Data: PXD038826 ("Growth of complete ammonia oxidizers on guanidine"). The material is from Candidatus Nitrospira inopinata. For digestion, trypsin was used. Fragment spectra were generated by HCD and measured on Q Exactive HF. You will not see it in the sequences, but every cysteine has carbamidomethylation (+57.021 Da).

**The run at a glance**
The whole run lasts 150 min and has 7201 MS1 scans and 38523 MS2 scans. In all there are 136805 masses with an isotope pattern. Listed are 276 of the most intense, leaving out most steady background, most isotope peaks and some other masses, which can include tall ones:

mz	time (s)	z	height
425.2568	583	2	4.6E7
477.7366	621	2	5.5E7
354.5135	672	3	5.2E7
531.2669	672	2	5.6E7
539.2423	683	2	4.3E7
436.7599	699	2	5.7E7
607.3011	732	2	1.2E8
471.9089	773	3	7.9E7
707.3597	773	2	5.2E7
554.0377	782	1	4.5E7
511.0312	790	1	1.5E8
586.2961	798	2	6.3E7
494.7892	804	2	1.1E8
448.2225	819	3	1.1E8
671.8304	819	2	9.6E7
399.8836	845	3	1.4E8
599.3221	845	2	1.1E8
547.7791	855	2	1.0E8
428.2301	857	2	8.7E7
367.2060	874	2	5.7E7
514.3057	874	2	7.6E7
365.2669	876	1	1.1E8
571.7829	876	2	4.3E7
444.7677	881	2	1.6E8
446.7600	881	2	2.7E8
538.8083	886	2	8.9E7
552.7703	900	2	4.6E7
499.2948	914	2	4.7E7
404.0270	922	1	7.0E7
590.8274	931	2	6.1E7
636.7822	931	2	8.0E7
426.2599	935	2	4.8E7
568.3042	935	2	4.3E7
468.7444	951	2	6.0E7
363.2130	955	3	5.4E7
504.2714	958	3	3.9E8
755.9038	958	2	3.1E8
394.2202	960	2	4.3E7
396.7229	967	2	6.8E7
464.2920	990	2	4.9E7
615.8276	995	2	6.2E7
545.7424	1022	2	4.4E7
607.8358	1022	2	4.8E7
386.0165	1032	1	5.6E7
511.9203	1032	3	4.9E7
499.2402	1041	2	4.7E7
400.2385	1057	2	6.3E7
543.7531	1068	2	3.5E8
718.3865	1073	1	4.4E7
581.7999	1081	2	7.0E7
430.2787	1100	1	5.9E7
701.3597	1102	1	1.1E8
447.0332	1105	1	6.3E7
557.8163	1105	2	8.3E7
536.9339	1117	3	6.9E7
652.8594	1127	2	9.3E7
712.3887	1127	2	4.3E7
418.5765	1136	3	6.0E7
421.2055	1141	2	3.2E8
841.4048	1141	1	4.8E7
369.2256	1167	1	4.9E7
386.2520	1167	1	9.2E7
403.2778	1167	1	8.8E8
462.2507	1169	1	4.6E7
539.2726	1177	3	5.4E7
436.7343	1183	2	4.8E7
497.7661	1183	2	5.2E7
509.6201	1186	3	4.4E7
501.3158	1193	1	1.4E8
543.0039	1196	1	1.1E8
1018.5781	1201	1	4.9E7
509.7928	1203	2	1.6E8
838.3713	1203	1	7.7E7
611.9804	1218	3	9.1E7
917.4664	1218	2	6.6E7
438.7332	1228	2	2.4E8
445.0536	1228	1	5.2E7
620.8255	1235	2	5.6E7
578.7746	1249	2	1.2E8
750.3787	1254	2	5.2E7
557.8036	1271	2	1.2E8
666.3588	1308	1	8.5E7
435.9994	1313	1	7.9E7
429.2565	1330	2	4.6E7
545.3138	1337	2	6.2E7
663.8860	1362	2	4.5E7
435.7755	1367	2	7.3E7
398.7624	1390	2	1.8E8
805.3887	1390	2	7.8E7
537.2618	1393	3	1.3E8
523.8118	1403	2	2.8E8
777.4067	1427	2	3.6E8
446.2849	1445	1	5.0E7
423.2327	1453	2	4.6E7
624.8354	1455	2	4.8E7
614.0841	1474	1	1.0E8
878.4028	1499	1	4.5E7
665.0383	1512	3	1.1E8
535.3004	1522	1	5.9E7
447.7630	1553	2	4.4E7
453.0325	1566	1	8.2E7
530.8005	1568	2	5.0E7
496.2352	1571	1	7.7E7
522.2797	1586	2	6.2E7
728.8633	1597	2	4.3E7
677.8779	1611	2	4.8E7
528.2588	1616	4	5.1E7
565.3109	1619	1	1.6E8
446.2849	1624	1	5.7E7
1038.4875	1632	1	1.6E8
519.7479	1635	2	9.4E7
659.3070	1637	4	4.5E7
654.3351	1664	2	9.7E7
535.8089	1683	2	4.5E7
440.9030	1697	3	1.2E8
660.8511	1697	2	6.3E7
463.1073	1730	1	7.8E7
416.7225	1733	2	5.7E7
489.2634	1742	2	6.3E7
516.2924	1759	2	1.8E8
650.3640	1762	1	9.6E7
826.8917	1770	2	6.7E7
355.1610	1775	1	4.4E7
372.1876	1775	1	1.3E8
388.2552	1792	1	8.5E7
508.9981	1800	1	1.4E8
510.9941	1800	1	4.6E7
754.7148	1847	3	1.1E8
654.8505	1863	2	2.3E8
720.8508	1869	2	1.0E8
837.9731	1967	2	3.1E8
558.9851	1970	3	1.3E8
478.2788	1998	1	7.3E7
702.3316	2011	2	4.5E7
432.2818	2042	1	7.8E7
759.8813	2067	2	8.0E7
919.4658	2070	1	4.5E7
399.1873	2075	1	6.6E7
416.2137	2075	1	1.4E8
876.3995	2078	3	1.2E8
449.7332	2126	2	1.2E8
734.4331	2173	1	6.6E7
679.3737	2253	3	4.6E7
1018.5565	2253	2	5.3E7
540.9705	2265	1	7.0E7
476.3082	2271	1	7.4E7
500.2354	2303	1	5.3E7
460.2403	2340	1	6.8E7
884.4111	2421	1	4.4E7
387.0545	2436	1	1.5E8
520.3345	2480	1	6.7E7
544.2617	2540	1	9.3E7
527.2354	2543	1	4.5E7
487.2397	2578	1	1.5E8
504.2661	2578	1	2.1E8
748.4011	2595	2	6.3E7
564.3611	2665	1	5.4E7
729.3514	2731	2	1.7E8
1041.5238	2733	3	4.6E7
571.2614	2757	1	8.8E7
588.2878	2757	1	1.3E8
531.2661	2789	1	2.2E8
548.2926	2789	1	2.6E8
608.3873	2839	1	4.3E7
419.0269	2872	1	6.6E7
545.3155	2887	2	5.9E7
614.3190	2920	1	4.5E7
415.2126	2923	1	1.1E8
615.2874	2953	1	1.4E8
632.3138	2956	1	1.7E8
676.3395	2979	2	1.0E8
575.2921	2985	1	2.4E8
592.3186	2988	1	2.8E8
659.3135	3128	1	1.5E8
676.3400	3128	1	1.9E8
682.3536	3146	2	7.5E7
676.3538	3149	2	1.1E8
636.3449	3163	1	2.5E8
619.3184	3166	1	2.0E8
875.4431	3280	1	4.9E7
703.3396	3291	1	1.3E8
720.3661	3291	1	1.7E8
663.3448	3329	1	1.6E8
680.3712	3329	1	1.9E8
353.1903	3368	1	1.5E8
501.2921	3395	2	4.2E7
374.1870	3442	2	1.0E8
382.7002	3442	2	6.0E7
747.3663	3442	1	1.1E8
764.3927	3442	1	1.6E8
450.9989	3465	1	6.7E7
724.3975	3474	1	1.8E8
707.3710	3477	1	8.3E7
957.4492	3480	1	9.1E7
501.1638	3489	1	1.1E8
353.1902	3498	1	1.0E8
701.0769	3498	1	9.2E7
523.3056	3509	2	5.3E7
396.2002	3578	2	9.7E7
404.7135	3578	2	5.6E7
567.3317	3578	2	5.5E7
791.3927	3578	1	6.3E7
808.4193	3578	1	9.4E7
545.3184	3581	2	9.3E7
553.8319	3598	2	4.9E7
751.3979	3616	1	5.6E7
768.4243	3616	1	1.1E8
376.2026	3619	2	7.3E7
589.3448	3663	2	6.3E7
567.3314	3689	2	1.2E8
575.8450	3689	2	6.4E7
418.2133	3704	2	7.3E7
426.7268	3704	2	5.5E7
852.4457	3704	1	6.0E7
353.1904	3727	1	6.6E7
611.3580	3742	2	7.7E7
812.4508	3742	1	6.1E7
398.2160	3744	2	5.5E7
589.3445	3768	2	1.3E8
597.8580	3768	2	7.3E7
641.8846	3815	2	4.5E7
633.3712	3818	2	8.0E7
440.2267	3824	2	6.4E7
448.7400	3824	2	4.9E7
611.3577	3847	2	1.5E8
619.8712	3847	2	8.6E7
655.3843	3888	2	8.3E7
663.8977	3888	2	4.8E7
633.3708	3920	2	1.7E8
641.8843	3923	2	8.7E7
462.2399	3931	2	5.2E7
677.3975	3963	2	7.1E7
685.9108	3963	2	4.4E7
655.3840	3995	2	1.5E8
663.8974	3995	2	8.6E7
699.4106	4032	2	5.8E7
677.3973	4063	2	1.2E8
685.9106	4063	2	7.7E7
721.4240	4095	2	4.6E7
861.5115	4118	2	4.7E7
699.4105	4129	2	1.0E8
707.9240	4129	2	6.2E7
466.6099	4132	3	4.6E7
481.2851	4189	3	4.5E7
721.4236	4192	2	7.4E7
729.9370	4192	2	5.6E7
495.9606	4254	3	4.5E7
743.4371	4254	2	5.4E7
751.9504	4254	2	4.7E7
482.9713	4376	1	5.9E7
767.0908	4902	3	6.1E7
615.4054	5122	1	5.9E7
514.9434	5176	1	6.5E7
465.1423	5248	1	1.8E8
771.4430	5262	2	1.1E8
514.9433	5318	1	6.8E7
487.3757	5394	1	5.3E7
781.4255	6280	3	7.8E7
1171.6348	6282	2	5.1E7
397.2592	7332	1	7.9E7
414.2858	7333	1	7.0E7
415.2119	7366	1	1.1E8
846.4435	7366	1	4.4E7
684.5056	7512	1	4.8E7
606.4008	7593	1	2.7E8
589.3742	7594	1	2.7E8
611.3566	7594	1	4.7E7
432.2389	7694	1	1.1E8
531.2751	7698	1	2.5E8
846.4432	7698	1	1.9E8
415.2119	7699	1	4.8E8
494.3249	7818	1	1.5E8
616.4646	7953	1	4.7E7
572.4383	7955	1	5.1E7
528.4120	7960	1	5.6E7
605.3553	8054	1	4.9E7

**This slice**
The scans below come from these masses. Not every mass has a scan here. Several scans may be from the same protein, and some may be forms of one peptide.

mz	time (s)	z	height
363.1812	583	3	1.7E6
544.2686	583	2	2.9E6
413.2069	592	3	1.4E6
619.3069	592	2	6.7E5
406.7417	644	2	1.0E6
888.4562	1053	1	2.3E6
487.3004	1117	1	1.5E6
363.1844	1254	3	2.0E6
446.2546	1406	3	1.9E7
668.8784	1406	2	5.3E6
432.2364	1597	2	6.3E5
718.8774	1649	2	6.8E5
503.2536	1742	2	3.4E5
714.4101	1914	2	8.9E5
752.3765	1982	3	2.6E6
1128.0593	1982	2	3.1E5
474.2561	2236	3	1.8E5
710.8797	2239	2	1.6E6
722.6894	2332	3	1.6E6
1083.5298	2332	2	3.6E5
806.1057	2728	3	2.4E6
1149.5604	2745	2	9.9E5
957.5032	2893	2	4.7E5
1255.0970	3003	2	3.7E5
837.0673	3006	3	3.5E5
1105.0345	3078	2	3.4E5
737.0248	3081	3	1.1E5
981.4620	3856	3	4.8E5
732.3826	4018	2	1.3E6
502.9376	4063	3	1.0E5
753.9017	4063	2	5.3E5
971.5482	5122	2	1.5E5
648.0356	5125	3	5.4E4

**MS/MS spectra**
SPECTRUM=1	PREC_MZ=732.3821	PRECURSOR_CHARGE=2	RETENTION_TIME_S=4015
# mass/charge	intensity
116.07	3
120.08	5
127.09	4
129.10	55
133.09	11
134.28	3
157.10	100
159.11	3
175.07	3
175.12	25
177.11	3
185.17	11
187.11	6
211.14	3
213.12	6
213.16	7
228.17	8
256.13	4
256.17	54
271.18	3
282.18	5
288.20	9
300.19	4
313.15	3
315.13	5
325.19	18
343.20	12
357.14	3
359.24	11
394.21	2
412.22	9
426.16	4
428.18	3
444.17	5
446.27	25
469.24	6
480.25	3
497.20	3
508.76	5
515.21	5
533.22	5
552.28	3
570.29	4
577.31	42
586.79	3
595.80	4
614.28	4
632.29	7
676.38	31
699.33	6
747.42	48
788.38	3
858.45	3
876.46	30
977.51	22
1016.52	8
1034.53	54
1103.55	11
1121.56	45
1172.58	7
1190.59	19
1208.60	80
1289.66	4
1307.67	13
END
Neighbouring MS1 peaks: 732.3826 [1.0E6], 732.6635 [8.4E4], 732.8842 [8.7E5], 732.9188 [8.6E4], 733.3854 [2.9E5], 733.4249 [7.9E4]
Leading candidate: [+43.0058]-LVSSGTEAVMSAIR
Estimated probability: 85%
Also possible: none
From: Glutamate-1-semialdehyde 2,1-aminomutase (hemL, A0A0S4KPV0, Candidatus Nitrospira)
Fragment assignments: 129.10 a1; 157.10 b1; 159.11 internal VS-CO; 175.07 internal SS; 175.12 y1; 187.11 internal VS; 228.17 a2; 256.17 b2; 271.18 y2-NH3; 288.20 y2; 325.19 b3-H2O; 343.20 b3; 359.24 y3; 412.22 b4-H2O; 446.27 y4; 469.24 b5-H2O; 480.25 y9-H2O++; 508.76 y10-H2O++; 552.28 y11-H2O++; 570.29 b6-H2O; 577.31 y5; 595.80 y12-H2O++; 676.38 y6; 699.33 b7-H2O; 747.42 y7; 788.38 b8; 858.45 y8-H2O; 876.46 y8; 977.51 y9; 1016.52 y10-H2O; 1034.53 y10; 1103.55 y11-H2O; 1121.56 y11; 1190.59 y12-H2O; 1208.60 y12; 1307.67 y13

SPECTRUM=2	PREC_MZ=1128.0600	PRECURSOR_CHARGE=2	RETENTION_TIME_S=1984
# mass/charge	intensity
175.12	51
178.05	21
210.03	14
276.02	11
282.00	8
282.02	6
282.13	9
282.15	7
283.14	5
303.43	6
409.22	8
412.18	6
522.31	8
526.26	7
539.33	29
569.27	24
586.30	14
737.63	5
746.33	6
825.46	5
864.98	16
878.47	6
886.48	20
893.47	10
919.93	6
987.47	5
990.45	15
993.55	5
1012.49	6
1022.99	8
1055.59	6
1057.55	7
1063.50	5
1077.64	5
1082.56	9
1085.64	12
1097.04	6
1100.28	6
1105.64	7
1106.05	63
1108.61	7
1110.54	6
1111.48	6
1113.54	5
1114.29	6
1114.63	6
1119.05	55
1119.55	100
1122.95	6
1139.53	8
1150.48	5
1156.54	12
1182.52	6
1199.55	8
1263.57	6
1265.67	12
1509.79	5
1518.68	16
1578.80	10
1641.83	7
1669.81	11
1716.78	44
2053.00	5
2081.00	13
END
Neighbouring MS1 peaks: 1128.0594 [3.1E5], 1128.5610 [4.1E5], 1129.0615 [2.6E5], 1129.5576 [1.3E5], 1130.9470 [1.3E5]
Leading candidate: LPATRPTPSALCPFCPGQER
Estimated probability: 99%
Also possible: none
From: Galactose-1-phosphate uridylyltransferase (galT, A0A0S4KP82, Candidatus Nitrospira)
Fragment assignments: 175.12 y1; 283.14 internal PGQ; 412.18 internal PGQE; 522.31 b5-NH3; 539.33 b5; 569.27 y5-NH3; 586.30 y5; 746.33 y6; 987.47 y17++; 990.45 y8; 1022.99 y18++; 1077.64 a11; 1105.64 b11; 1119.05 precursor-H2O++; 1119.55 precursor-NH3++; 1150.48 y9; 1263.57 y10; 1265.67 b12; 1509.79 b14; 1518.68 y13; 1641.83 a15; 1669.81 b15; 1716.78 y15; 2053.00 a19; 2081.00 b19

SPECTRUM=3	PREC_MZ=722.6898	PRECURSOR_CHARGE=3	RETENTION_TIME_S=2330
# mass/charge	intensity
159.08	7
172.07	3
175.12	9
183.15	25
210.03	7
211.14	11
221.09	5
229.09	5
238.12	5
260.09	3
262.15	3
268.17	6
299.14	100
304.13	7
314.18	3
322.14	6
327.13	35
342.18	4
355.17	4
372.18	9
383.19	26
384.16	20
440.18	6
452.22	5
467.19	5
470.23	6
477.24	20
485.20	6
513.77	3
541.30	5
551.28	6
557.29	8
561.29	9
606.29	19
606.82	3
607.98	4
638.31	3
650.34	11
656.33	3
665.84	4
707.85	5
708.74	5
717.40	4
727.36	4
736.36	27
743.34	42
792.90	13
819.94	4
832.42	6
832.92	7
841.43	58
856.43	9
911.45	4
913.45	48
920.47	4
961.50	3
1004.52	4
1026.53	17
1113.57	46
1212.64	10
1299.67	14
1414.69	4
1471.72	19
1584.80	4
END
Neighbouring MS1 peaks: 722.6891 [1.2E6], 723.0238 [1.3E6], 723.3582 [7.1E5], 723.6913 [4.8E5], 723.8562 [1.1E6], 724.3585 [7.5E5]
Leading candidate: YYGTPLGDSVSLGIHESQSR
Estimated probability: 99%
Also possible: none
From: Metal-dependent carboxypeptidase (NITINOP_1893, A0A0S4KQY7, Candidatus Nitrospira)
Fragment assignments: 159.08 internal GT; 175.12 y1; 183.15 internal PL-CO; 211.14 internal PL; 221.09 internal YG; 260.09 internal GDS; 262.15 y2; 268.17 internal PLG; 299.14 a2; 304.13 internal YGT-H2O; 322.14 internal YGT; 327.13 b2; 372.18 y6++; 383.19 internal PLGD; 384.16 b3; 467.19 b4-H2O; 470.23 internal PLGDS; 477.24 y4; 485.20 b4; 513.77 y9++; 557.29 y10++; 606.29 y5; 606.82 y11++; 650.34 y12++; 707.85 y13++; 727.36 y14-H2O++; 736.36 y14++; 743.34 y6; 792.90 y15++; 832.42 y16-H2O++; 832.92 y16-NH3++; 841.43 y16++; 856.43 y7; 913.45 y8; 920.47 y18++; 1026.53 y9; 1113.57 y10; 1212.64 y11; 1299.67 y12; 1414.69 y13; 1471.72 y14; 1584.80 y15

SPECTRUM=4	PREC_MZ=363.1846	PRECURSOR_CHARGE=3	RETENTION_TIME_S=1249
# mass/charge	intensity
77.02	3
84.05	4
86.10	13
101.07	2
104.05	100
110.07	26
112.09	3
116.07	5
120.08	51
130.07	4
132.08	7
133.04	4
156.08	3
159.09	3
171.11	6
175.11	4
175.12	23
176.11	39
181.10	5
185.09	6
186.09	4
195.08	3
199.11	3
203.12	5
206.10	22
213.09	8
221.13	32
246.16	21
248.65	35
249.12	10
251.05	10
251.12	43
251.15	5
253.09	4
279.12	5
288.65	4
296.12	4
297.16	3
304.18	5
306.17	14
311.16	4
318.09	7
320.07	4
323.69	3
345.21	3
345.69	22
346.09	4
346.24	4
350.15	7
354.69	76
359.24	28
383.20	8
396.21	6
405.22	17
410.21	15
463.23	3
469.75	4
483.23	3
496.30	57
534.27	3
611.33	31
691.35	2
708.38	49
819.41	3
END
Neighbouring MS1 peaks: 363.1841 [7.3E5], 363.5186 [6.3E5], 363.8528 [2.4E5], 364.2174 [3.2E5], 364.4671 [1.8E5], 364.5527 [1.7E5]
Leading candidate: MFTPDHLAR
Estimated probability: 99%
Also possible: none
From: Metal-dependent carboxypeptidase (NITINOP_1893, A0A0S4KQY7, Candidatus Nitrospira)
Fragment assignments: 86.10 imm. L/I; 104.05 imm. M; 110.07 imm. H; 112.09 imm. R-NH3; 120.08 imm. F; 171.11 internal TP-CO; 175.12 y1; 181.10 internal TP-H2O; 185.09 internal PD-CO; 199.11 internal TP; 213.09 internal PD; 221.13 internal FT-CO; 246.16 y2; 248.65 y4++; 249.12 internal FT; 251.12 a2; 251.15 internal HL; 253.09 internal DH; 279.12 b2; 297.16 y5-H2O++; 306.17 y5++; 345.69 y6-H2O++; 350.15 internal PDH; 354.69 y6++; 359.24 y3; 396.21 y7-H2O++; 405.22 y7++; 463.23 internal PDHL; 469.75 y8-H2O++; 496.30 y4; 534.27 internal PDHLA; 611.33 y5; 691.35 y6-NH3; 708.38 y6

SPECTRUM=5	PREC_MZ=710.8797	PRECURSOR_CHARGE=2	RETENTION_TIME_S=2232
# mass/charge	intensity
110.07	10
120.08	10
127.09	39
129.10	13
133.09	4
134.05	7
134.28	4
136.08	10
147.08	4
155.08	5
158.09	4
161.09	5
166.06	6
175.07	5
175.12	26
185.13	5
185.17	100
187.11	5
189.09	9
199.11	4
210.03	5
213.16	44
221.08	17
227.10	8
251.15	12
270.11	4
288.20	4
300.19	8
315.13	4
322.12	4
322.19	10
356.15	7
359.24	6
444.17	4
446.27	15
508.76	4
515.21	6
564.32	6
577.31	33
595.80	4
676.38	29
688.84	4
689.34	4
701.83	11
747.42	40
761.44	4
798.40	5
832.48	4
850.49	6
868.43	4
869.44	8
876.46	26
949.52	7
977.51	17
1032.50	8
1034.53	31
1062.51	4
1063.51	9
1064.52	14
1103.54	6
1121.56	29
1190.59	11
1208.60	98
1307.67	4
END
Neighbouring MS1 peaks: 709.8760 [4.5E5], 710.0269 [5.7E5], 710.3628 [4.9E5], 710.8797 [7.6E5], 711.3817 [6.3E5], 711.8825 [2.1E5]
Relative to scan 1, this peptide measures about 43.00 Da lighter. The peaks in common include that scan's y6, y7, y8, y9, y10, y11, y12 and y13. Shifted by that mass: that scan's b2 to 213.16, b3 to 300.19.
Leading candidate: LVSSGTEAVMSAIR
Estimated probability: 99%
Also possible: none
From: Glutamate-1-semialdehyde 2,1-aminomutase (hemL, A0A0S4KPV0, Candidatus Nitrospira)
Fragment assignments: 147.08 internal SS-CO; 158.09 y1-NH3; 175.07 internal SS; 175.12 y1; 185.13 internal AI; 185.17 a2; 187.11 internal VS; 213.16 b2; 288.20 y2; 300.19 b3; 359.24 y3; 446.27 y4; 508.76 y10-H2O++; 577.31 y5; 595.80 y12-H2O++; 676.38 y6; 747.42 y7; 876.46 y8; 977.51 y9; 1034.53 y10; 1062.51 b11; 1121.56 y11; 1190.59 y12-H2O; 1208.60 y12; 1307.67 y13

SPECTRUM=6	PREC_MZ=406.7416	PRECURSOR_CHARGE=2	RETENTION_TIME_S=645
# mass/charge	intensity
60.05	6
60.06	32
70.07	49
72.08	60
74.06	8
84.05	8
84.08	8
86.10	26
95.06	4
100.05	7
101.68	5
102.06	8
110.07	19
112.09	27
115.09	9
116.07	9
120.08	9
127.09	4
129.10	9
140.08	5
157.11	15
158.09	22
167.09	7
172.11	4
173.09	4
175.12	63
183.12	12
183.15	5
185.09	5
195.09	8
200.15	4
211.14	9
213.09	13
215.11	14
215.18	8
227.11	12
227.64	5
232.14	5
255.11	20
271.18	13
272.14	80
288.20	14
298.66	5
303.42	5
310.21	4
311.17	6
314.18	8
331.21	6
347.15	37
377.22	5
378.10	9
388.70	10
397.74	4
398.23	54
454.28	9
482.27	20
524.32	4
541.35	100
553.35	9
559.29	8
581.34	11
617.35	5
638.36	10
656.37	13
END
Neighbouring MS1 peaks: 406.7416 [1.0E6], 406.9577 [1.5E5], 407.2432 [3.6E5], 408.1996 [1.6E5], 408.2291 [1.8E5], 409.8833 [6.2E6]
Leading candidate: RDPIVGR
Estimated probability: 98%
Also possible: none
From: Galactose-1-phosphate uridylyltransferase (galT, A0A0S4KP82, Candidatus Nitrospira)
Fragment assignments: 70.07 imm. P; 72.08 imm. V; 86.10 imm. L/I; 112.09 imm. R-NH3; 157.11 y1-H2O; 158.09 y1-NH3; 175.12 y1; 183.15 internal PI-CO; 185.09 internal DP-CO; 211.14 internal PI; 213.09 internal DP; 215.11 y2-NH3; 232.14 y2; 255.11 b2-NH3; 271.18 y5++; 272.14 b2; 310.21 internal PIV; 311.17 b6-NH3++; 314.18 y3-NH3; 331.21 y3; 397.74 precursor-H2O++; 398.23 precursor-NH3++; 454.28 a4; 482.27 b4; 524.32 y5-NH3; 541.35 y5; 553.35 a5; 581.34 b5; 638.36 b6; 656.37 y6

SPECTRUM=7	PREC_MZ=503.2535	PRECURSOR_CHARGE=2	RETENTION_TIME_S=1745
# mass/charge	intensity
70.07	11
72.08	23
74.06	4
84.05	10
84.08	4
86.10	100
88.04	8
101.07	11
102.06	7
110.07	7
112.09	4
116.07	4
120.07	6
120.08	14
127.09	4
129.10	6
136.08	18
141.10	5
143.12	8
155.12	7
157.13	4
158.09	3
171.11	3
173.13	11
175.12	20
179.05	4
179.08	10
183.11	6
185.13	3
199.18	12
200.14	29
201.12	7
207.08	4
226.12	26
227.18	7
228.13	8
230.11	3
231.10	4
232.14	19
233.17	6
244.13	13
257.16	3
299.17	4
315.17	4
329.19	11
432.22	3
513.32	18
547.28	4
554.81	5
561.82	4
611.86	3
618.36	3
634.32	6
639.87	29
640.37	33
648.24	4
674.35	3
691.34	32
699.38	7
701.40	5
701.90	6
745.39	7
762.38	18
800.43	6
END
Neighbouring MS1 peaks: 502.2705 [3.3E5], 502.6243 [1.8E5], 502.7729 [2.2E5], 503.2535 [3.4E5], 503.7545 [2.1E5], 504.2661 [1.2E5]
Leading candidate: [+43.0058]-SLAGSSLDGR
Estimated probability: 85%
Also possible: none
From: Uncharacterized protein (NITINOP_0825, A0A0S4KRG4, Candidatus Nitrospira)
Fragment assignments: 86.10 imm. L/I; 88.04 imm. D; 112.09 imm. R-NH3; 158.09 y1-NH3; 175.12 y1; 226.12 b2-H2O; 232.14 y2; 244.13 b2; 315.17 b3; 547.28 y5; 634.32 y6; 691.34 y7; 762.38 y8

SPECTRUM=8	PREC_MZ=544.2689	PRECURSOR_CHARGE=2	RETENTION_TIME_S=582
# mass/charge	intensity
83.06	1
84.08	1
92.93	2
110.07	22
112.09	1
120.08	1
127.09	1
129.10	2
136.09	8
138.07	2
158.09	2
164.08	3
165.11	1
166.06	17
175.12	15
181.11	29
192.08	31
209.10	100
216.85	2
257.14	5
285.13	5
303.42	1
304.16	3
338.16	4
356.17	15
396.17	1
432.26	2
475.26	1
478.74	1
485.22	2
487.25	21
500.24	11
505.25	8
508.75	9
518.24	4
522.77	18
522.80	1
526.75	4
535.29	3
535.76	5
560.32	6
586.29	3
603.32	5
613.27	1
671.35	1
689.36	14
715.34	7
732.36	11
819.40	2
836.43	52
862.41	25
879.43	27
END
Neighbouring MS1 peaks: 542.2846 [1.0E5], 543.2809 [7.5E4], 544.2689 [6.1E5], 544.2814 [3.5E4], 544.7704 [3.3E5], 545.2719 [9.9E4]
Leading candidate: AHFEQK[+43.0058]ER
Estimated probability: 90%
Also possible: none
From: Galactose-1-phosphate uridylyltransferase (galT, A0A0S4KP82, Candidatus Nitrospira)
Fragment assignments: 110.07 imm. H; 112.09 imm. R-NH3; 120.08 imm. F; 158.09 y1-NH3; 175.12 y1; 181.11 a2; 209.10 b2; 257.14 internal HF-CO; 285.13 internal HF; 304.16 y2; 338.16 b3-H2O; 356.17 b3; 475.26 y3; 485.22 b4; 500.24 y7-NH3++; 508.75 y7++; 535.76 precursor-NH3++; 586.29 y4-NH3; 603.32 y4; 613.27 b5; 715.34 y5-NH3; 732.36 y5; 862.41 y6-NH3; 879.43 y6

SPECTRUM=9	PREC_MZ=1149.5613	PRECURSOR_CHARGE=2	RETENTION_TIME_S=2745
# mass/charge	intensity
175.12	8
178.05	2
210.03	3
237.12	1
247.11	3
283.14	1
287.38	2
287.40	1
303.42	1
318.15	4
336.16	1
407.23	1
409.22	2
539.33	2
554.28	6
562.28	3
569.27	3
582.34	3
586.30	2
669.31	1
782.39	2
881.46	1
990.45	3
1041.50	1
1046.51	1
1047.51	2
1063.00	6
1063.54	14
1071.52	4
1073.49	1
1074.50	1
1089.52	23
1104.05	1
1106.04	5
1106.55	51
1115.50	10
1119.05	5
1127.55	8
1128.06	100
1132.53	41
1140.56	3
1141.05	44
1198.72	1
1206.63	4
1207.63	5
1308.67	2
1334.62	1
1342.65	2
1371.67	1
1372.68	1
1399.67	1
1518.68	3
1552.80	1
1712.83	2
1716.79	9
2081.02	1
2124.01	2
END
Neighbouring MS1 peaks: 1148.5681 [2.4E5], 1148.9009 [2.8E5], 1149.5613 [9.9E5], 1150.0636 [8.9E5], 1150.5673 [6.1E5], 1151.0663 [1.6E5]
Leading candidate: [+43.0058]-LPATRPTPSALCPFCPGQER
Estimated probability: 35%
Also possible: none
From: Galactose-1-phosphate uridylyltransferase (galT, A0A0S4KP82, Candidatus Nitrospira), if the peptide is right
Fragment assignments: 175.12 y1; 283.14 internal PGQ; 569.27 y5-NH3; 582.34 b5; 586.30 y5; 990.45 y8; 1063.00 y19-NH3++; 1071.52 y19++; 1140.56 precursor-H2O++; 1141.05 precursor-NH3++; 1308.67 b12; 1518.68 y13; 1552.80 b14; 1712.83 b15; 1716.79 y15; 2124.01 b19

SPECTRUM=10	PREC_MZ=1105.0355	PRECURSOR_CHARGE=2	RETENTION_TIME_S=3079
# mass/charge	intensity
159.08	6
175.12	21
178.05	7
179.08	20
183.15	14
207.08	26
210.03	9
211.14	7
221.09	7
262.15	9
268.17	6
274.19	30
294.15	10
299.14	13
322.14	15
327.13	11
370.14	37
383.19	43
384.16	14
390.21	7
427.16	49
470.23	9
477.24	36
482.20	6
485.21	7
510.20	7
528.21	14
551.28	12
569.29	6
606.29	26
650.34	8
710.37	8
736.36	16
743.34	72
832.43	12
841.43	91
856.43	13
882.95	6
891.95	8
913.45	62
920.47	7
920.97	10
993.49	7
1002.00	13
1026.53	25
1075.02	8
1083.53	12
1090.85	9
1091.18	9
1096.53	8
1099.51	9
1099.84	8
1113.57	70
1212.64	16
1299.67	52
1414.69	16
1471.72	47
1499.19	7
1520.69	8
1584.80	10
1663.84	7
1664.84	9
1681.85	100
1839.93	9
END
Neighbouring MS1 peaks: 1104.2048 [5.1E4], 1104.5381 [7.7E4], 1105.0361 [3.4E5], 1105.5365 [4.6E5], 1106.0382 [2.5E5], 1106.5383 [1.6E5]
Against scan 3, the neutral mass is about 43.01 Da heavier. The peaks in common include scan 3's y12, y12++, y13, y14, y14++, y15, y16++ and y18++. Moved by the same mass: scan 3's b2 to 370.14, b3 to 427.16, b4 to 528.21.
Leading candidate: [+43.0058]-YYGTPLGDSVSLGIHESQSR
Estimated probability: 90%
Also possible: none
From: Metal-dependent carboxypeptidase (NITINOP_1893, A0A0S4KQY7, Candidatus Nitrospira)
Fragment assignments: 159.08 internal GT; 175.12 y1; 179.08 a1; 183.15 internal PL-CO; 207.08 b1; 211.14 internal PL; 221.09 internal YG; 262.15 y2; 268.17 internal PLG; 322.14 internal YGT; 370.14 b2; 383.19 internal PLGD; 390.21 y3; 427.16 b3; 470.23 internal PLGDS; 477.24 y4; 482.20 internal HESQ; 510.20 b4-H2O; 528.21 b4; 569.29 internal PLGDSV; 606.29 y5; 650.34 y12++; 736.36 y14++; 743.34 y6; 832.43 y16-H2O++; 841.43 y16++; 856.43 y7; 882.95 y17-H2O++; 891.95 y17++; 913.45 y8; 920.47 y18++; 920.97 y18++ 13C; 993.49 y19-NH3++; 1002.00 y19++; 1026.53 y9; 1113.57 y10; 1212.64 y11; 1299.67 y12; 1414.69 y13; 1471.72 y14; 1584.80 y15; 1663.84 y16-H2O; 1664.84 y16-NH3; 1681.85 y16; 1839.93 y18

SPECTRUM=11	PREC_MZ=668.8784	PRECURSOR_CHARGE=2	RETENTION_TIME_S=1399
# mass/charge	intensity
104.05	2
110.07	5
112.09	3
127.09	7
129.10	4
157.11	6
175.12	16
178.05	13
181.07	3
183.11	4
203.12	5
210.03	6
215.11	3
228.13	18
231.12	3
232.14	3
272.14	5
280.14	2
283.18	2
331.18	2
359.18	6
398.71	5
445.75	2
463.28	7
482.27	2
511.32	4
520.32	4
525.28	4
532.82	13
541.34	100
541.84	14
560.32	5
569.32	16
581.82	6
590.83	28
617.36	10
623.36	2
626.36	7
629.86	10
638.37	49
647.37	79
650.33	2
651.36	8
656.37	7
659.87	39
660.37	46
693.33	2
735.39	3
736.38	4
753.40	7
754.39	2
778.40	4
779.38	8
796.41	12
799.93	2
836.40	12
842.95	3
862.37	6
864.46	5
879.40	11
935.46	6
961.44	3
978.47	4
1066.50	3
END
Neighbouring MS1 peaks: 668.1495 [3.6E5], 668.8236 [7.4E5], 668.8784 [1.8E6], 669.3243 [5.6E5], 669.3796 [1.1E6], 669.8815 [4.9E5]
Against scan 6, the neutral mass is about 524.27 Da heavier. Shared peaks include that scan's y1, y2, y5 and y6. Shifted by that mass: scan 6's b2 to 796.41 (b6 here).
Leading candidate: [+43.0058]-PDLRRDPIVGR
Estimated probability: 85%
Also possible: none
From: Galactose-1-phosphate uridylyltransferase (galT, A0A0S4KP82, Candidatus Nitrospira)
Fragment assignments: 112.09 imm. R-NH3; 157.11 y1-H2O; 175.12 y1; 215.11 y2-NH3; 232.14 y2; 272.14 internal RD; 398.71 b6++; 482.27 internal RDPI; 525.28 b4; 532.82 y9-NH3++; 541.34 y5; 581.82 b10++; 638.37 y6-H2O; 656.37 y6; 659.87 precursor-H2O++; 660.37 precursor-NH3++; 778.40 b6-H2O; 779.38 b6-NH3; 796.41 b6

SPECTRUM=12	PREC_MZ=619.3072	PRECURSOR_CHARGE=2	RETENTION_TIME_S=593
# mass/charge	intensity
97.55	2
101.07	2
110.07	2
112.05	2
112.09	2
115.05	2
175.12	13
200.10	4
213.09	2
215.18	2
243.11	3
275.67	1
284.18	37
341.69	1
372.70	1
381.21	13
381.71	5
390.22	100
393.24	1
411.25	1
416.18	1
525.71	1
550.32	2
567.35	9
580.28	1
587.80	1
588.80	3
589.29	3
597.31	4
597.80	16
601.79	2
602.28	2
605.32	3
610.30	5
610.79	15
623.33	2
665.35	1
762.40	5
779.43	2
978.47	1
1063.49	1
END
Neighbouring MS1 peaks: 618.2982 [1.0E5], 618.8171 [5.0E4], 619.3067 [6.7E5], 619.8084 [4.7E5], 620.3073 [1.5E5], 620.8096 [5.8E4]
Leading candidate: [+43.0058]-AQTDPDHVRR
Estimated probability: 90%
Also possible: none
From: Uncharacterized protein (NITINOP_0825, A0A0S4KRG4, Candidatus Nitrospira)
Fragment assignments: 101.07 imm. Q; 110.07 imm. H; 112.09 imm. R-NH3; 115.05 b1; 175.12 y1; 213.09 internal DP; 243.11 b2; 341.69 y5++; 381.21 y6-H2O++; 381.71 y6-NH3++; 390.22 y6++; 393.24 internal HVR; 550.32 y4-NH3; 567.35 y4; 605.32 internal PDHVR; 610.30 precursor-H2O++; 610.79 precursor-NH3++; 665.35 y5-NH3; 762.40 y6-NH3; 779.43 y6; 978.47 y8-NH3; 1063.49 b9

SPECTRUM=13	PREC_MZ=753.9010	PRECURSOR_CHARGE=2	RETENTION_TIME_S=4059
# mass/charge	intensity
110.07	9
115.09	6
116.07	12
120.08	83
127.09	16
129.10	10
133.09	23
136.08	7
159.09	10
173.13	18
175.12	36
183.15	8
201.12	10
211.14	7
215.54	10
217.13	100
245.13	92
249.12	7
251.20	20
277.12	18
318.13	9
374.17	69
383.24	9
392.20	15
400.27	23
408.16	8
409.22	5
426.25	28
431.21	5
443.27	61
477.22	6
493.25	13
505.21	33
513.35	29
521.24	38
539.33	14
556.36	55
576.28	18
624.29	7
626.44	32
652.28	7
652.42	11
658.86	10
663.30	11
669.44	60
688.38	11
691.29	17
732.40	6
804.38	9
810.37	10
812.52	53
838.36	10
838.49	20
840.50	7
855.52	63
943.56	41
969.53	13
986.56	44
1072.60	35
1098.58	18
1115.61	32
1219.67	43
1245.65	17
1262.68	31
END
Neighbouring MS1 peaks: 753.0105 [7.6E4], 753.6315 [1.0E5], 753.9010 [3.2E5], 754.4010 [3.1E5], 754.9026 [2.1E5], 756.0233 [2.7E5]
Leading candidate: FPFEMWILPK[+43.0058]R
Estimated probability: 85%
Also possible: none
From: Galactose-1-phosphate uridylyltransferase (galT, A0A0S4KP82, Candidatus Nitrospira)
Fragment assignments: 120.08 imm. F; 159.09 imm. W; 175.12 y1; 183.15 internal LP-CO; 211.14 internal LP; 217.13 a2; 245.13 b2; 249.12 internal FE-CO; 277.12 internal FE; 318.13 internal MW; 374.17 internal PFE; 392.20 b3; 408.16 internal FEM; 426.25 y3-NH3; 431.21 internal MWI; 443.27 y3; 493.25 a4; 505.21 internal PFEM; 521.24 b4; 539.33 y4-NH3; 556.36 y4; 624.29 a5; 652.28 b5; 652.42 y5-NH3; 669.44 y5; 691.29 internal PFEMW; 804.38 internal PFEMWI; 810.37 a6; 838.36 b6; 838.49 y6-NH3; 855.52 y6; 969.53 y7-NH3; 986.56 y7; 1098.58 y8-NH3; 1115.61 y8; 1245.65 y9-NH3; 1262.68 y9

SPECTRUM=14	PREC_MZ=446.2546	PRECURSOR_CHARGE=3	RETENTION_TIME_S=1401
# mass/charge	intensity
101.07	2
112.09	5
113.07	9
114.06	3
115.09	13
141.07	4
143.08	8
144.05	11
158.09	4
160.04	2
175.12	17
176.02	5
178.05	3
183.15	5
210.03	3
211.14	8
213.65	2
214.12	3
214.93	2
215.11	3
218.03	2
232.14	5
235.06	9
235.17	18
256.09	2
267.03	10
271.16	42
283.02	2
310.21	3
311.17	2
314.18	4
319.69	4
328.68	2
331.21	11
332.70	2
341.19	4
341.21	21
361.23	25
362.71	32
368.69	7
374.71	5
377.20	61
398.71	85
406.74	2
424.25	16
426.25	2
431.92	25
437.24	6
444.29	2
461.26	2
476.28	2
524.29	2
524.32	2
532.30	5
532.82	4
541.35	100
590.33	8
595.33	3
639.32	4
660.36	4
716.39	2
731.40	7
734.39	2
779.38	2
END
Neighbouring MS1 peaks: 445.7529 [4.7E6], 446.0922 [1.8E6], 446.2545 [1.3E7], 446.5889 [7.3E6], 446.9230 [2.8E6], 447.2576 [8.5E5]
The same neutral mass as scan 11, in a different charge state and at about the same time. Shared peaks include scan 11's b6++, y1, y2 and y5.
Leading candidate: [+43.0058]-PDLRRDPIVGR
Estimated probability: 90%
Also possible: none
From: Galactose-1-phosphate uridylyltransferase (galT, A0A0S4KP82, Candidatus Nitrospira)
Fragment assignments: 112.09 imm. R-NH3; 113.07 a1; 141.07 b1; 158.09 y1-NH3; 175.12 y1; 183.15 internal PI-CO; 211.14 internal PI; 215.11 y2-NH3; 232.14 y2; 256.09 b2; 310.21 internal PIV; 314.18 y3-NH3; 331.21 y3; 341.19 b5++; 361.23 y9+++; 398.71 b6++; 406.74 y7++; 444.29 y4; 476.28 y8-NH3++; 524.32 y5-NH3; 532.82 y9-NH3++; 541.35 y5; 590.33 y10-NH3++; 779.38 b6-NH3

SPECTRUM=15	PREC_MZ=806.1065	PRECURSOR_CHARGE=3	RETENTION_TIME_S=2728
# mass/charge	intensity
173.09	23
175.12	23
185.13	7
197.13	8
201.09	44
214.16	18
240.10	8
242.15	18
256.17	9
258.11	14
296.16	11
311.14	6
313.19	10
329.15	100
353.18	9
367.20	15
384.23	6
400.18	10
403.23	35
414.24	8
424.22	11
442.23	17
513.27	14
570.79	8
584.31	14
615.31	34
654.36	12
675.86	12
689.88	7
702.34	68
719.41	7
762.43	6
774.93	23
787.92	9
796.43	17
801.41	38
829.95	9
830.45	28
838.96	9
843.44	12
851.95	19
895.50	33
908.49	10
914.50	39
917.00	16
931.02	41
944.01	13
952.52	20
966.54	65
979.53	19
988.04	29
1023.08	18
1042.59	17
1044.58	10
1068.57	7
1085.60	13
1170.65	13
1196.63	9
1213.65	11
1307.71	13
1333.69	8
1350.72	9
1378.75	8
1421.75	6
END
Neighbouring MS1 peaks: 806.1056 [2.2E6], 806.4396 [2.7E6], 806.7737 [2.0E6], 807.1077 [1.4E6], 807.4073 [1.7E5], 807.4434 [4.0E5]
Leading candidate: unassigned

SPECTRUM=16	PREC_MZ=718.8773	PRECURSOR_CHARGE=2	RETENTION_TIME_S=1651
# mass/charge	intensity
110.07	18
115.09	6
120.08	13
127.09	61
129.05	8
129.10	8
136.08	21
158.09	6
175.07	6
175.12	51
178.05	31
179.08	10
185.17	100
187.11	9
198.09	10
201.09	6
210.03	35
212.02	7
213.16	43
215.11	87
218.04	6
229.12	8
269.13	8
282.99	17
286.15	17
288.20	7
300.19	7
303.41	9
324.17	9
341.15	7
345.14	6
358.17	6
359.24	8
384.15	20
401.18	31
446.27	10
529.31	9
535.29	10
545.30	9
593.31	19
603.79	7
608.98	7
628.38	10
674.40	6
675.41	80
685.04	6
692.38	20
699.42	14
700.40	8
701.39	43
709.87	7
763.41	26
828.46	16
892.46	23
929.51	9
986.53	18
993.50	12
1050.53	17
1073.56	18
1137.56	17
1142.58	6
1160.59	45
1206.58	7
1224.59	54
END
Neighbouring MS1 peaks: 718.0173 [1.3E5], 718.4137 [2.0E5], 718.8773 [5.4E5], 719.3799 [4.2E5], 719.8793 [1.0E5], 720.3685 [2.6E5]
Against scan 5, this peptide measures about 16.00 Da heavier. Shared peaks include scan 5's b2, b3, y1, y2, y3 and y4. Shifted by that mass: that scan's y5 to 593.31, y6 to 692.38, y7 to 763.41, y8 to 892.46, y9 to 993.50.
Leading candidate: LVSSGTEAVM[+15.9949]SAIR
Estimated probability: 99%
Also possible: none
From: Glutamate-1-semialdehyde 2,1-aminomutase (hemL, A0A0S4KPV0, Candidatus Nitrospira)
Fragment assignments: 158.09 y1-NH3; 175.12 y1; 185.17 a2; 213.16 b2; 288.20 y2; 300.19 b3; 359.24 y3; 446.27 y4; 529.31 y5-CH4SO; 545.30 b6; 593.31 y5; 603.79 y12-H2O++; 628.38 y6-CH4SO; 692.38 y6; 699.42 y7-CH4SO; 709.87 precursor-H2O++; 763.41 y7; 828.46 y8-CH4SO; 892.46 y8; 929.51 y9-CH4SO; 986.53 y10-CH4SO; 993.50 y9; 1050.53 y10; 1073.56 y11-CH4SO; 1137.56 y11; 1160.59 y12-CH4SO; 1206.58 y12-H2O; 1224.59 y12

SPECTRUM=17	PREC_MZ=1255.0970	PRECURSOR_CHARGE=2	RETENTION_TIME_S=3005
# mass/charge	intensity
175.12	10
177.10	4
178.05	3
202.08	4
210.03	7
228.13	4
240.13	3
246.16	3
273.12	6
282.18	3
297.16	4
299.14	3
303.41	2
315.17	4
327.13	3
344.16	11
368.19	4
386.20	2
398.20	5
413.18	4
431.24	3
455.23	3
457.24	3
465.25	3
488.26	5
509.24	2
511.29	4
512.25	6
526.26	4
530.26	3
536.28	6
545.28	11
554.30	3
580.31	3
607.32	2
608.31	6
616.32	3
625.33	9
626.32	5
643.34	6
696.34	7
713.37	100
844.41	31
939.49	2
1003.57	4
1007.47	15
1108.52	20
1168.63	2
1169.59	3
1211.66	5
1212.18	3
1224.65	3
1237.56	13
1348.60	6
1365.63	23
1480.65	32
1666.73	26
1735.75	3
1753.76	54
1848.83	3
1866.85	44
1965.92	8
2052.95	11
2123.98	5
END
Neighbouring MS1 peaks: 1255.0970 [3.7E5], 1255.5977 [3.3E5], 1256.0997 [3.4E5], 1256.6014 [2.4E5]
Leading candidate: INSAASVLSWDQETYMPAGGGQAR
Estimated probability: 99%
Also possible: none
From: Metal-dependent carboxypeptidase (NITINOP_1893, A0A0S4KQY7, Candidatus Nitrospira)
Fragment assignments: 175.12 y1; 202.08 internal NS; 228.13 b2; 246.16 y2; 273.12 internal NSA; 297.16 b3-H2O; 315.17 b3; 344.16 internal NSAA; 368.19 b4-H2O; 386.20 b4; 431.24 y4; 457.24 b5; 488.26 y5; 526.26 b6-H2O; 545.28 y6; 616.32 y7; 625.33 b7-H2O; 626.32 b7-NH3; 643.34 b7; 696.34 y8-NH3; 713.37 y8; 844.41 y9; 1007.47 y10; 1108.52 y11; 1237.56 y12; 1348.60 y13-NH3; 1365.63 y13; 1480.65 y14; 1666.73 y15; 1735.75 y16-H2O; 1753.76 y16; 1848.83 y17-H2O; 1866.85 y17; 1965.92 y18; 2052.95 y19; 2123.98 y20

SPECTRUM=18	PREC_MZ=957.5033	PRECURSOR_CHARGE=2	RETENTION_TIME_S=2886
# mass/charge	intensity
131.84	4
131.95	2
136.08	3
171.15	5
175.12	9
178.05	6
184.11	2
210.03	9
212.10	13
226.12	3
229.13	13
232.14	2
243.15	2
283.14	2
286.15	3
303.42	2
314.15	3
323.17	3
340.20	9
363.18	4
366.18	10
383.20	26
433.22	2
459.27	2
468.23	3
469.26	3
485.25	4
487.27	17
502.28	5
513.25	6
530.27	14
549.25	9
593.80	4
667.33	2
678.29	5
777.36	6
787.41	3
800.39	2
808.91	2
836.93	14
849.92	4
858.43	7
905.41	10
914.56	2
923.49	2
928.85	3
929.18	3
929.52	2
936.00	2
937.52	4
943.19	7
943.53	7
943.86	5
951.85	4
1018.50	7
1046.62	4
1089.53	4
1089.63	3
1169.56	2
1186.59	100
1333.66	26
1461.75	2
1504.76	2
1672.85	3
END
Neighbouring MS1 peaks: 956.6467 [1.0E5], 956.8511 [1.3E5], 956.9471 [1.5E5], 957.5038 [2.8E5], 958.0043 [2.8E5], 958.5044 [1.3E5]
Leading candidate: [+43.0058]-VVPNKFPALQVEGEMGR
Estimated probability: 70%
Also possible: VVPNK[+43.0058]FPALQVEGEMGR, 20%
The peaks do not settle the modification site.
From: Galactose-1-phosphate uridylyltransferase (galT, A0A0S4KP82, Candidatus Nitrospira)
Fragment assignments, assuming the first: 175.12 y1; 184.11 internal PN-CO; 212.10 internal PN; 232.14 y2; 243.15 internal NK; 340.20 internal PNK; 363.18 y3; 487.27 internal PNKF; 549.25 y5; 593.80 y11++; 667.33 y12++; 678.29 y6; 777.36 y7; 836.93 y15++; 905.41 y8; 1018.50 y9; 1089.53 y10; 1169.56 y11-NH3; 1186.59 y11; 1333.66 y12; 1461.75 y13; 1672.85 y15

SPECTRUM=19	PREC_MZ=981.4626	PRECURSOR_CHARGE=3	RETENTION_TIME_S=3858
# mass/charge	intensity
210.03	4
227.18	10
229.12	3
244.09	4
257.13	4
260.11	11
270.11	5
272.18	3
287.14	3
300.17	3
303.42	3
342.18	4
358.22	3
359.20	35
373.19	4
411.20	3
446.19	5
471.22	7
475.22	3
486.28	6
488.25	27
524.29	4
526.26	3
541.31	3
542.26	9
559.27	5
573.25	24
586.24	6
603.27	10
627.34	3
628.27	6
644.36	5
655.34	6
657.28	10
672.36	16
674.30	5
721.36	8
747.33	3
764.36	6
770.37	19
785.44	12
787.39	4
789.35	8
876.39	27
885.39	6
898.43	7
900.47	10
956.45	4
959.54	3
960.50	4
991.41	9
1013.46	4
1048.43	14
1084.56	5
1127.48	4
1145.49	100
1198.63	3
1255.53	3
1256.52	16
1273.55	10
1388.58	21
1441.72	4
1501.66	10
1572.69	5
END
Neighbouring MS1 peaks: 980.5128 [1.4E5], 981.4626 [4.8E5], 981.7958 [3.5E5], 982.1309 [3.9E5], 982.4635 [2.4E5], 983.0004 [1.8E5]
Leading candidate: LLMQWIDPSTGQALDQPGDSWDEPSR
Estimated probability: 99%
Also possible: none
From: Metal-dependent carboxypeptidase (NITINOP_1893, A0A0S4KQY7, Candidatus Nitrospira)
Fragment assignments: 227.18 b2; 229.12 internal ID; 244.09 internal DQ; 257.13 internal GQA; 260.11 internal MQ; 270.11 internal PGD; 272.18 internal WI-CO; 287.14 internal TGQ; 300.17 internal WI; 342.18 y3-NH3; 358.22 b3; 359.20 y3; 373.19 internal LMQ; 446.19 internal MQW; 471.22 y4-NH3; 486.28 b4; 488.25 y4; 542.26 internal PSTGQA; 559.27 internal LMQW; 573.25 y10++; 586.24 y5-NH3; 603.27 y5; 628.27 y11-H2O++; 644.36 a5; 672.36 b5; 785.44 b6; 789.35 y6; 876.39 y7; 900.47 b7; 991.41 y8; 1048.43 y9; 1084.56 b9; 1127.48 y10-H2O; 1145.49 y10; 1255.53 y11-H2O; 1256.52 y11-NH3; 1273.55 y11; 1388.58 y12; 1441.72 b13; 1501.66 y13; 1572.69 y14

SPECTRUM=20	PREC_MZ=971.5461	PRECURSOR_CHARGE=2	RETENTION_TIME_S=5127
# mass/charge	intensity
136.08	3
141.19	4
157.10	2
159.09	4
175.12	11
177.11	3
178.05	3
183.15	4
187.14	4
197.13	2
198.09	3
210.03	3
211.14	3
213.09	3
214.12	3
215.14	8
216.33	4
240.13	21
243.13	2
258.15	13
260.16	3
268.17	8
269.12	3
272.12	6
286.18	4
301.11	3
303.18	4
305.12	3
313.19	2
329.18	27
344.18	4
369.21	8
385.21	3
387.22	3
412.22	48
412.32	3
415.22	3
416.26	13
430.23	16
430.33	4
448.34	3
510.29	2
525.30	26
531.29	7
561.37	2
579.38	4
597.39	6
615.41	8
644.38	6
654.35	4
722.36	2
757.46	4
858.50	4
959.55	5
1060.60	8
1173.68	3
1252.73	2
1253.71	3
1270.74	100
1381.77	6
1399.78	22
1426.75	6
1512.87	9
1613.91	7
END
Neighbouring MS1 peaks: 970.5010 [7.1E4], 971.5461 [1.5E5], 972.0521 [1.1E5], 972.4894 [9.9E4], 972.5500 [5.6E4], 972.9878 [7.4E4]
Leading candidate: [+43.0058]-TLATLEPLTTTLLDIQR
Estimated probability: 90%
Also possible: none
From: Metal-dependent carboxypeptidase (NITINOP_1893, A0A0S4KQY7, Candidatus Nitrospira)
Fragment assignments: 175.12 y1; 183.15 internal PL-CO; 187.14 internal TL-CO; 197.13 internal TL-H2O; 211.14 internal PL; 215.14 internal TL; 240.13 b2-H2O; 243.13 internal LE; 258.15 b2; 268.17 internal LAT-H2O; 286.18 internal LAT; 303.18 y2; 329.18 b3; 344.18 internal TLE; 412.22 b4-H2O; 415.22 internal ATLE; 416.26 y3; 430.23 b4; 525.30 b5-H2O; 531.29 y4; 644.38 y5; 654.35 b6-H2O; 757.46 y6; 858.50 y7; 959.55 y8; 1060.60 y9; 1173.68 y10; 1252.73 y11-H2O; 1253.71 y11-NH3; 1270.74 y11; 1381.77 y12-H2O; 1399.78 y12; 1512.87 y13; 1613.91 y14

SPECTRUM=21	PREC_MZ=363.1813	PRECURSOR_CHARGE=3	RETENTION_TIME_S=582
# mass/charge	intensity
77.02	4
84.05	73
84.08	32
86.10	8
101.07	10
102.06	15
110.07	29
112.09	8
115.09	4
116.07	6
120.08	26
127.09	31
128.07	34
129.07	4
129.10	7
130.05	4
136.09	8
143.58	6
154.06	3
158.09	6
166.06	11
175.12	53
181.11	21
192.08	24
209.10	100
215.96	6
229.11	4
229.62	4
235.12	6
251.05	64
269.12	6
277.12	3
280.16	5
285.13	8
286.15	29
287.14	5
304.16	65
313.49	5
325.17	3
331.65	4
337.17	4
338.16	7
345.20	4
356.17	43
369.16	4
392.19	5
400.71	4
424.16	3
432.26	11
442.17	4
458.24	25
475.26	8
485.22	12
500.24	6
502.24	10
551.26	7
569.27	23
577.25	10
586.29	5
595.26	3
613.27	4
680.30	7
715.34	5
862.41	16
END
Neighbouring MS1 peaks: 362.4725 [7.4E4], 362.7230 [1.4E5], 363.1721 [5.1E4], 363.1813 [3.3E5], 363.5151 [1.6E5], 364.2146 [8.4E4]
The same neutral mass as scan 8, in a different charge state and at about the same time. Shared peaks include scan 8's b2, b3, b4, b5, y1, y2 and y3.
Leading candidate: AHFEQK[+43.0058]ER
Estimated probability: 90%
Also possible: none
From: Galactose-1-phosphate uridylyltransferase (galT, A0A0S4KP82, Candidatus Nitrospira)
Fragment assignments: 84.05 imm. E-H2O; 101.07 imm. Q; 102.06 imm. E; 110.07 imm. H; 112.09 imm. R-NH3; 120.08 imm. F; 143.58 y2-H2O++; 158.09 y1-NH3; 175.12 y1; 181.11 a2; 209.10 b2; 229.62 y3-NH3++; 277.12 internal FE; 285.13 internal HF; 286.15 y2-H2O; 287.14 y2-NH3; 304.16 y2; 338.16 b3-H2O; 356.17 b3; 458.24 y3-NH3; 475.26 y3; 485.22 b4; 500.24 y7-NH3++; 586.29 y4-NH3; 595.26 b5-H2O; 613.27 b5; 715.34 y5-NH3; 862.41 y6-NH3

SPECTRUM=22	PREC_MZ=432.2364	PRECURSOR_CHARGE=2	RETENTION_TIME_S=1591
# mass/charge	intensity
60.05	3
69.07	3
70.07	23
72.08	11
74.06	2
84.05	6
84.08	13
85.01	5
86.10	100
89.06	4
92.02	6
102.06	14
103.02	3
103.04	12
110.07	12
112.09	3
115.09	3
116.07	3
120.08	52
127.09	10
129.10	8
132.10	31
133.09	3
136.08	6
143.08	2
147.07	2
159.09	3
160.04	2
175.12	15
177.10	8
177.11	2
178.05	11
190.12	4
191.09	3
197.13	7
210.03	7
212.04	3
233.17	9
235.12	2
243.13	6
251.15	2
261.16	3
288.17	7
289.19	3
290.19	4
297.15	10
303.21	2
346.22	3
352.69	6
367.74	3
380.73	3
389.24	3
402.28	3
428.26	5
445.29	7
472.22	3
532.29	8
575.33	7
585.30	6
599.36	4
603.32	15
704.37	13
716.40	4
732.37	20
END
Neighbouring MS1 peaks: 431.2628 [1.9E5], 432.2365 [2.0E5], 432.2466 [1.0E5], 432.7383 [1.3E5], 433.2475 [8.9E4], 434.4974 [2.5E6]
Leading candidate: FLRDAEI
Estimated probability: 55%
Also possible: none
From: Galactose-1-phosphate uridylyltransferase (galT, A0A0S4KP82, Candidatus Nitrospira), if the peptide is right
Fragment assignments: 84.05 imm. E-H2O; 86.10 imm. L/I; 102.06 imm. E; 112.09 imm. R-NH3; 120.08 imm. F; 132.10 y1; 233.17 a2; 243.13 y2-H2O; 261.16 b2; 472.22 internal RDAE; 532.29 b4; 575.33 a5; 585.30 y5-H2O; 603.32 b5; 704.37 a6; 716.40 y6; 732.37 b6

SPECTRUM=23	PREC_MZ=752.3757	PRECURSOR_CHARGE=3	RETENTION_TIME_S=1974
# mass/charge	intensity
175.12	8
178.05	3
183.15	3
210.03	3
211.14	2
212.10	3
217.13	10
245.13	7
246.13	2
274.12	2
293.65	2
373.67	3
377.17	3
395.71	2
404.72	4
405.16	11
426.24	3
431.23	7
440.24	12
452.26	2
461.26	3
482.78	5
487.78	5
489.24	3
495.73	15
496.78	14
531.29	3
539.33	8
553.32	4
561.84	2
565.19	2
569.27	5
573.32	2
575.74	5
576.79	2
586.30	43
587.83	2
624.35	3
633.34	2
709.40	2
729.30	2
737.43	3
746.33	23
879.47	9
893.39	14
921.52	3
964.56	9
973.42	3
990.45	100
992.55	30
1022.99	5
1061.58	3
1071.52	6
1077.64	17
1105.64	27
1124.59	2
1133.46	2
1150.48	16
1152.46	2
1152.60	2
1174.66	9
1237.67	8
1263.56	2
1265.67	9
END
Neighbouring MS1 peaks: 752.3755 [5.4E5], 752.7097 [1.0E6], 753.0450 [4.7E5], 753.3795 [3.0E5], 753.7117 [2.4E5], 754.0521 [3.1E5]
The same neutral mass as scan 2, at another charge and at about the same time. Shared peaks include scan 2's b12, y1, y5, y6, y8, y9, y10 and y18++.
Leading candidate: LPATRPTPSALCPFCPGQER
Estimated probability: 99%
Also possible: none
From: Galactose-1-phosphate uridylyltransferase (galT, A0A0S4KP82, Candidatus Nitrospira)
Fragment assignments: 175.12 y1; 183.15 a2; 211.14 b2; 217.13 internal PF-CO; 245.13 internal PF; 246.13 internal LC-CO; 274.12 internal LC; 293.65 y5++; 373.67 y6++; 405.16 internal CPF; 426.24 internal PATR; 452.26 b9-H2O++; 461.26 b9++; 487.78 b10-H2O++; 489.24 y4; 495.73 y8++; 496.78 b10++; 539.33 b5; 553.32 b11++; 565.19 internal CPFC; 569.27 y5-NH3; 575.74 y9++; 586.30 y5; 624.35 internal PATRPT; 633.34 b12++; 729.30 y6-NH3; 737.43 b7; 746.33 y6; 893.39 y7; 921.52 b9; 964.56 a10; 973.42 y8-NH3; 990.45 y8; 992.55 b10; 1022.99 y18++; 1071.52 y19++; 1077.64 a11; 1105.64 b11; 1133.46 y9-NH3; 1150.48 y9; 1237.67 a12; 1263.56 y10; 1265.67 b12

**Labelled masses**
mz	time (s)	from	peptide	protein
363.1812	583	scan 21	AHFEQK[+43.0058]ER	galT
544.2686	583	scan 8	AHFEQK[+43.0058]ER	galT
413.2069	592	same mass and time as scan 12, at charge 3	[+43.0058]-AQTDPDHVRR	Uncharacterized protein (A0A0S4KRG4)
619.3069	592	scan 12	[+43.0058]-AQTDPDHVRR	Uncharacterized protein (A0A0S4KRG4)
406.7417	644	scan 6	RDPIVGR	galT
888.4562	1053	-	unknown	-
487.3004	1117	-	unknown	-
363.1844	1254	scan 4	MFTPDHLAR	Metal-dependent carboxypeptidase (A0A0S4KQY7)
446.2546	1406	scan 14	[+43.0058]-PDLRRDPIVGR	galT
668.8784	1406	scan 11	[+43.0058]-PDLRRDPIVGR	galT
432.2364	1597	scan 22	FLRDAEI (uncertain)	galT, if the peptide is right
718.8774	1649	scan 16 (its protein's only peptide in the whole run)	LVSSGTEAVM[+15.9949]SAIR	hemL (rests on one peptide)
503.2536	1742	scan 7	[+43.0058]-SLAGSSLDGR	Uncharacterized protein (A0A0S4KRG4)
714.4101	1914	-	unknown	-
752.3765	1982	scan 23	LPATRPTPSALCPFCPGQER	galT
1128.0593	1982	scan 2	LPATRPTPSALCPFCPGQER	galT
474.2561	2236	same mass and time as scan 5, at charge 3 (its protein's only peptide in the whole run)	LVSSGTEAVMSAIR	hemL (rests on one peptide)
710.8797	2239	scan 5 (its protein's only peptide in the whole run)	LVSSGTEAVMSAIR	hemL (rests on one peptide)
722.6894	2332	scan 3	YYGTPLGDSVSLGIHESQSR	Metal-dependent carboxypeptidase (A0A0S4KQY7)
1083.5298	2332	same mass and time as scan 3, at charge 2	YYGTPLGDSVSLGIHESQSR	Metal-dependent carboxypeptidase (A0A0S4KQY7)
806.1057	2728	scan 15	unknown	-
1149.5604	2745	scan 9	[+43.0058]-LPATRPTPSALCPFCPGQER (only a guess)	galT, if the peptide is right
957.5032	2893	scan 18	[+43.0058]-VVPNKFPALQVEGEMGR (site uncertain)	galT
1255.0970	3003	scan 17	INSAASVLSWDQETYMPAGGGQAR	Metal-dependent carboxypeptidase (A0A0S4KQY7)
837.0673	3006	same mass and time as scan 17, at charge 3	INSAASVLSWDQETYMPAGGGQAR	Metal-dependent carboxypeptidase (A0A0S4KQY7)
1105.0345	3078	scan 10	[+43.0058]-YYGTPLGDSVSLGIHESQSR	Metal-dependent carboxypeptidase (A0A0S4KQY7)
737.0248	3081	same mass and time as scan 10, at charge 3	[+43.0058]-YYGTPLGDSVSLGIHESQSR	Metal-dependent carboxypeptidase (A0A0S4KQY7)
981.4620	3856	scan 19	LLMQWIDPSTGQALDQPGDSWDEPSR	Metal-dependent carboxypeptidase (A0A0S4KQY7)
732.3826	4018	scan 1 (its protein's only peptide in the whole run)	[+43.0058]-LVSSGTEAVMSAIR	hemL (rests on one peptide)
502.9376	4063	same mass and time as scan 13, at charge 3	FPFEMWILPK[+43.0058]R	galT
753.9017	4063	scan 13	FPFEMWILPK[+43.0058]R	galT
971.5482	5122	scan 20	[+43.0058]-TLATLEPLTTTLLDIQR	Metal-dependent carboxypeptidase (A0A0S4KQY7)
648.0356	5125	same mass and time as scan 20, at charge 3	[+43.0058]-TLATLEPLTTTLLDIQR	Metal-dependent carboxypeptidase (A0A0S4KQY7)

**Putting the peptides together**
- Scans 2, 6, 8, 11, 13, 14, 18, 21 and 23: 6 peptides of Galactose-1-phosphate uridylyltransferase (galT, A0A0S4KP82, Candidatus Nitrospira). These scans cover residues 2-12, 30-49, 74-90, 189-196 and 230-240 of its 334 residues. Scans 9 and 22 may belong here too.
- Scans 3, 4, 10, 17, 19 and 20: 5 peptides of Metal-dependent carboxypeptidase (NITINOP_1893, A0A0S4KQY7, Candidatus Nitrospira). These scans cover residues 3-43, 66-91, 289-308 and 476-484 of its 510 residues.
- Scans 7 and 12: 2 peptides of Uncharacterized protein (NITINOP_0825, A0A0S4KRG4, Candidatus Nitrospira). These scans cover residues 46-65 of its 126 residues.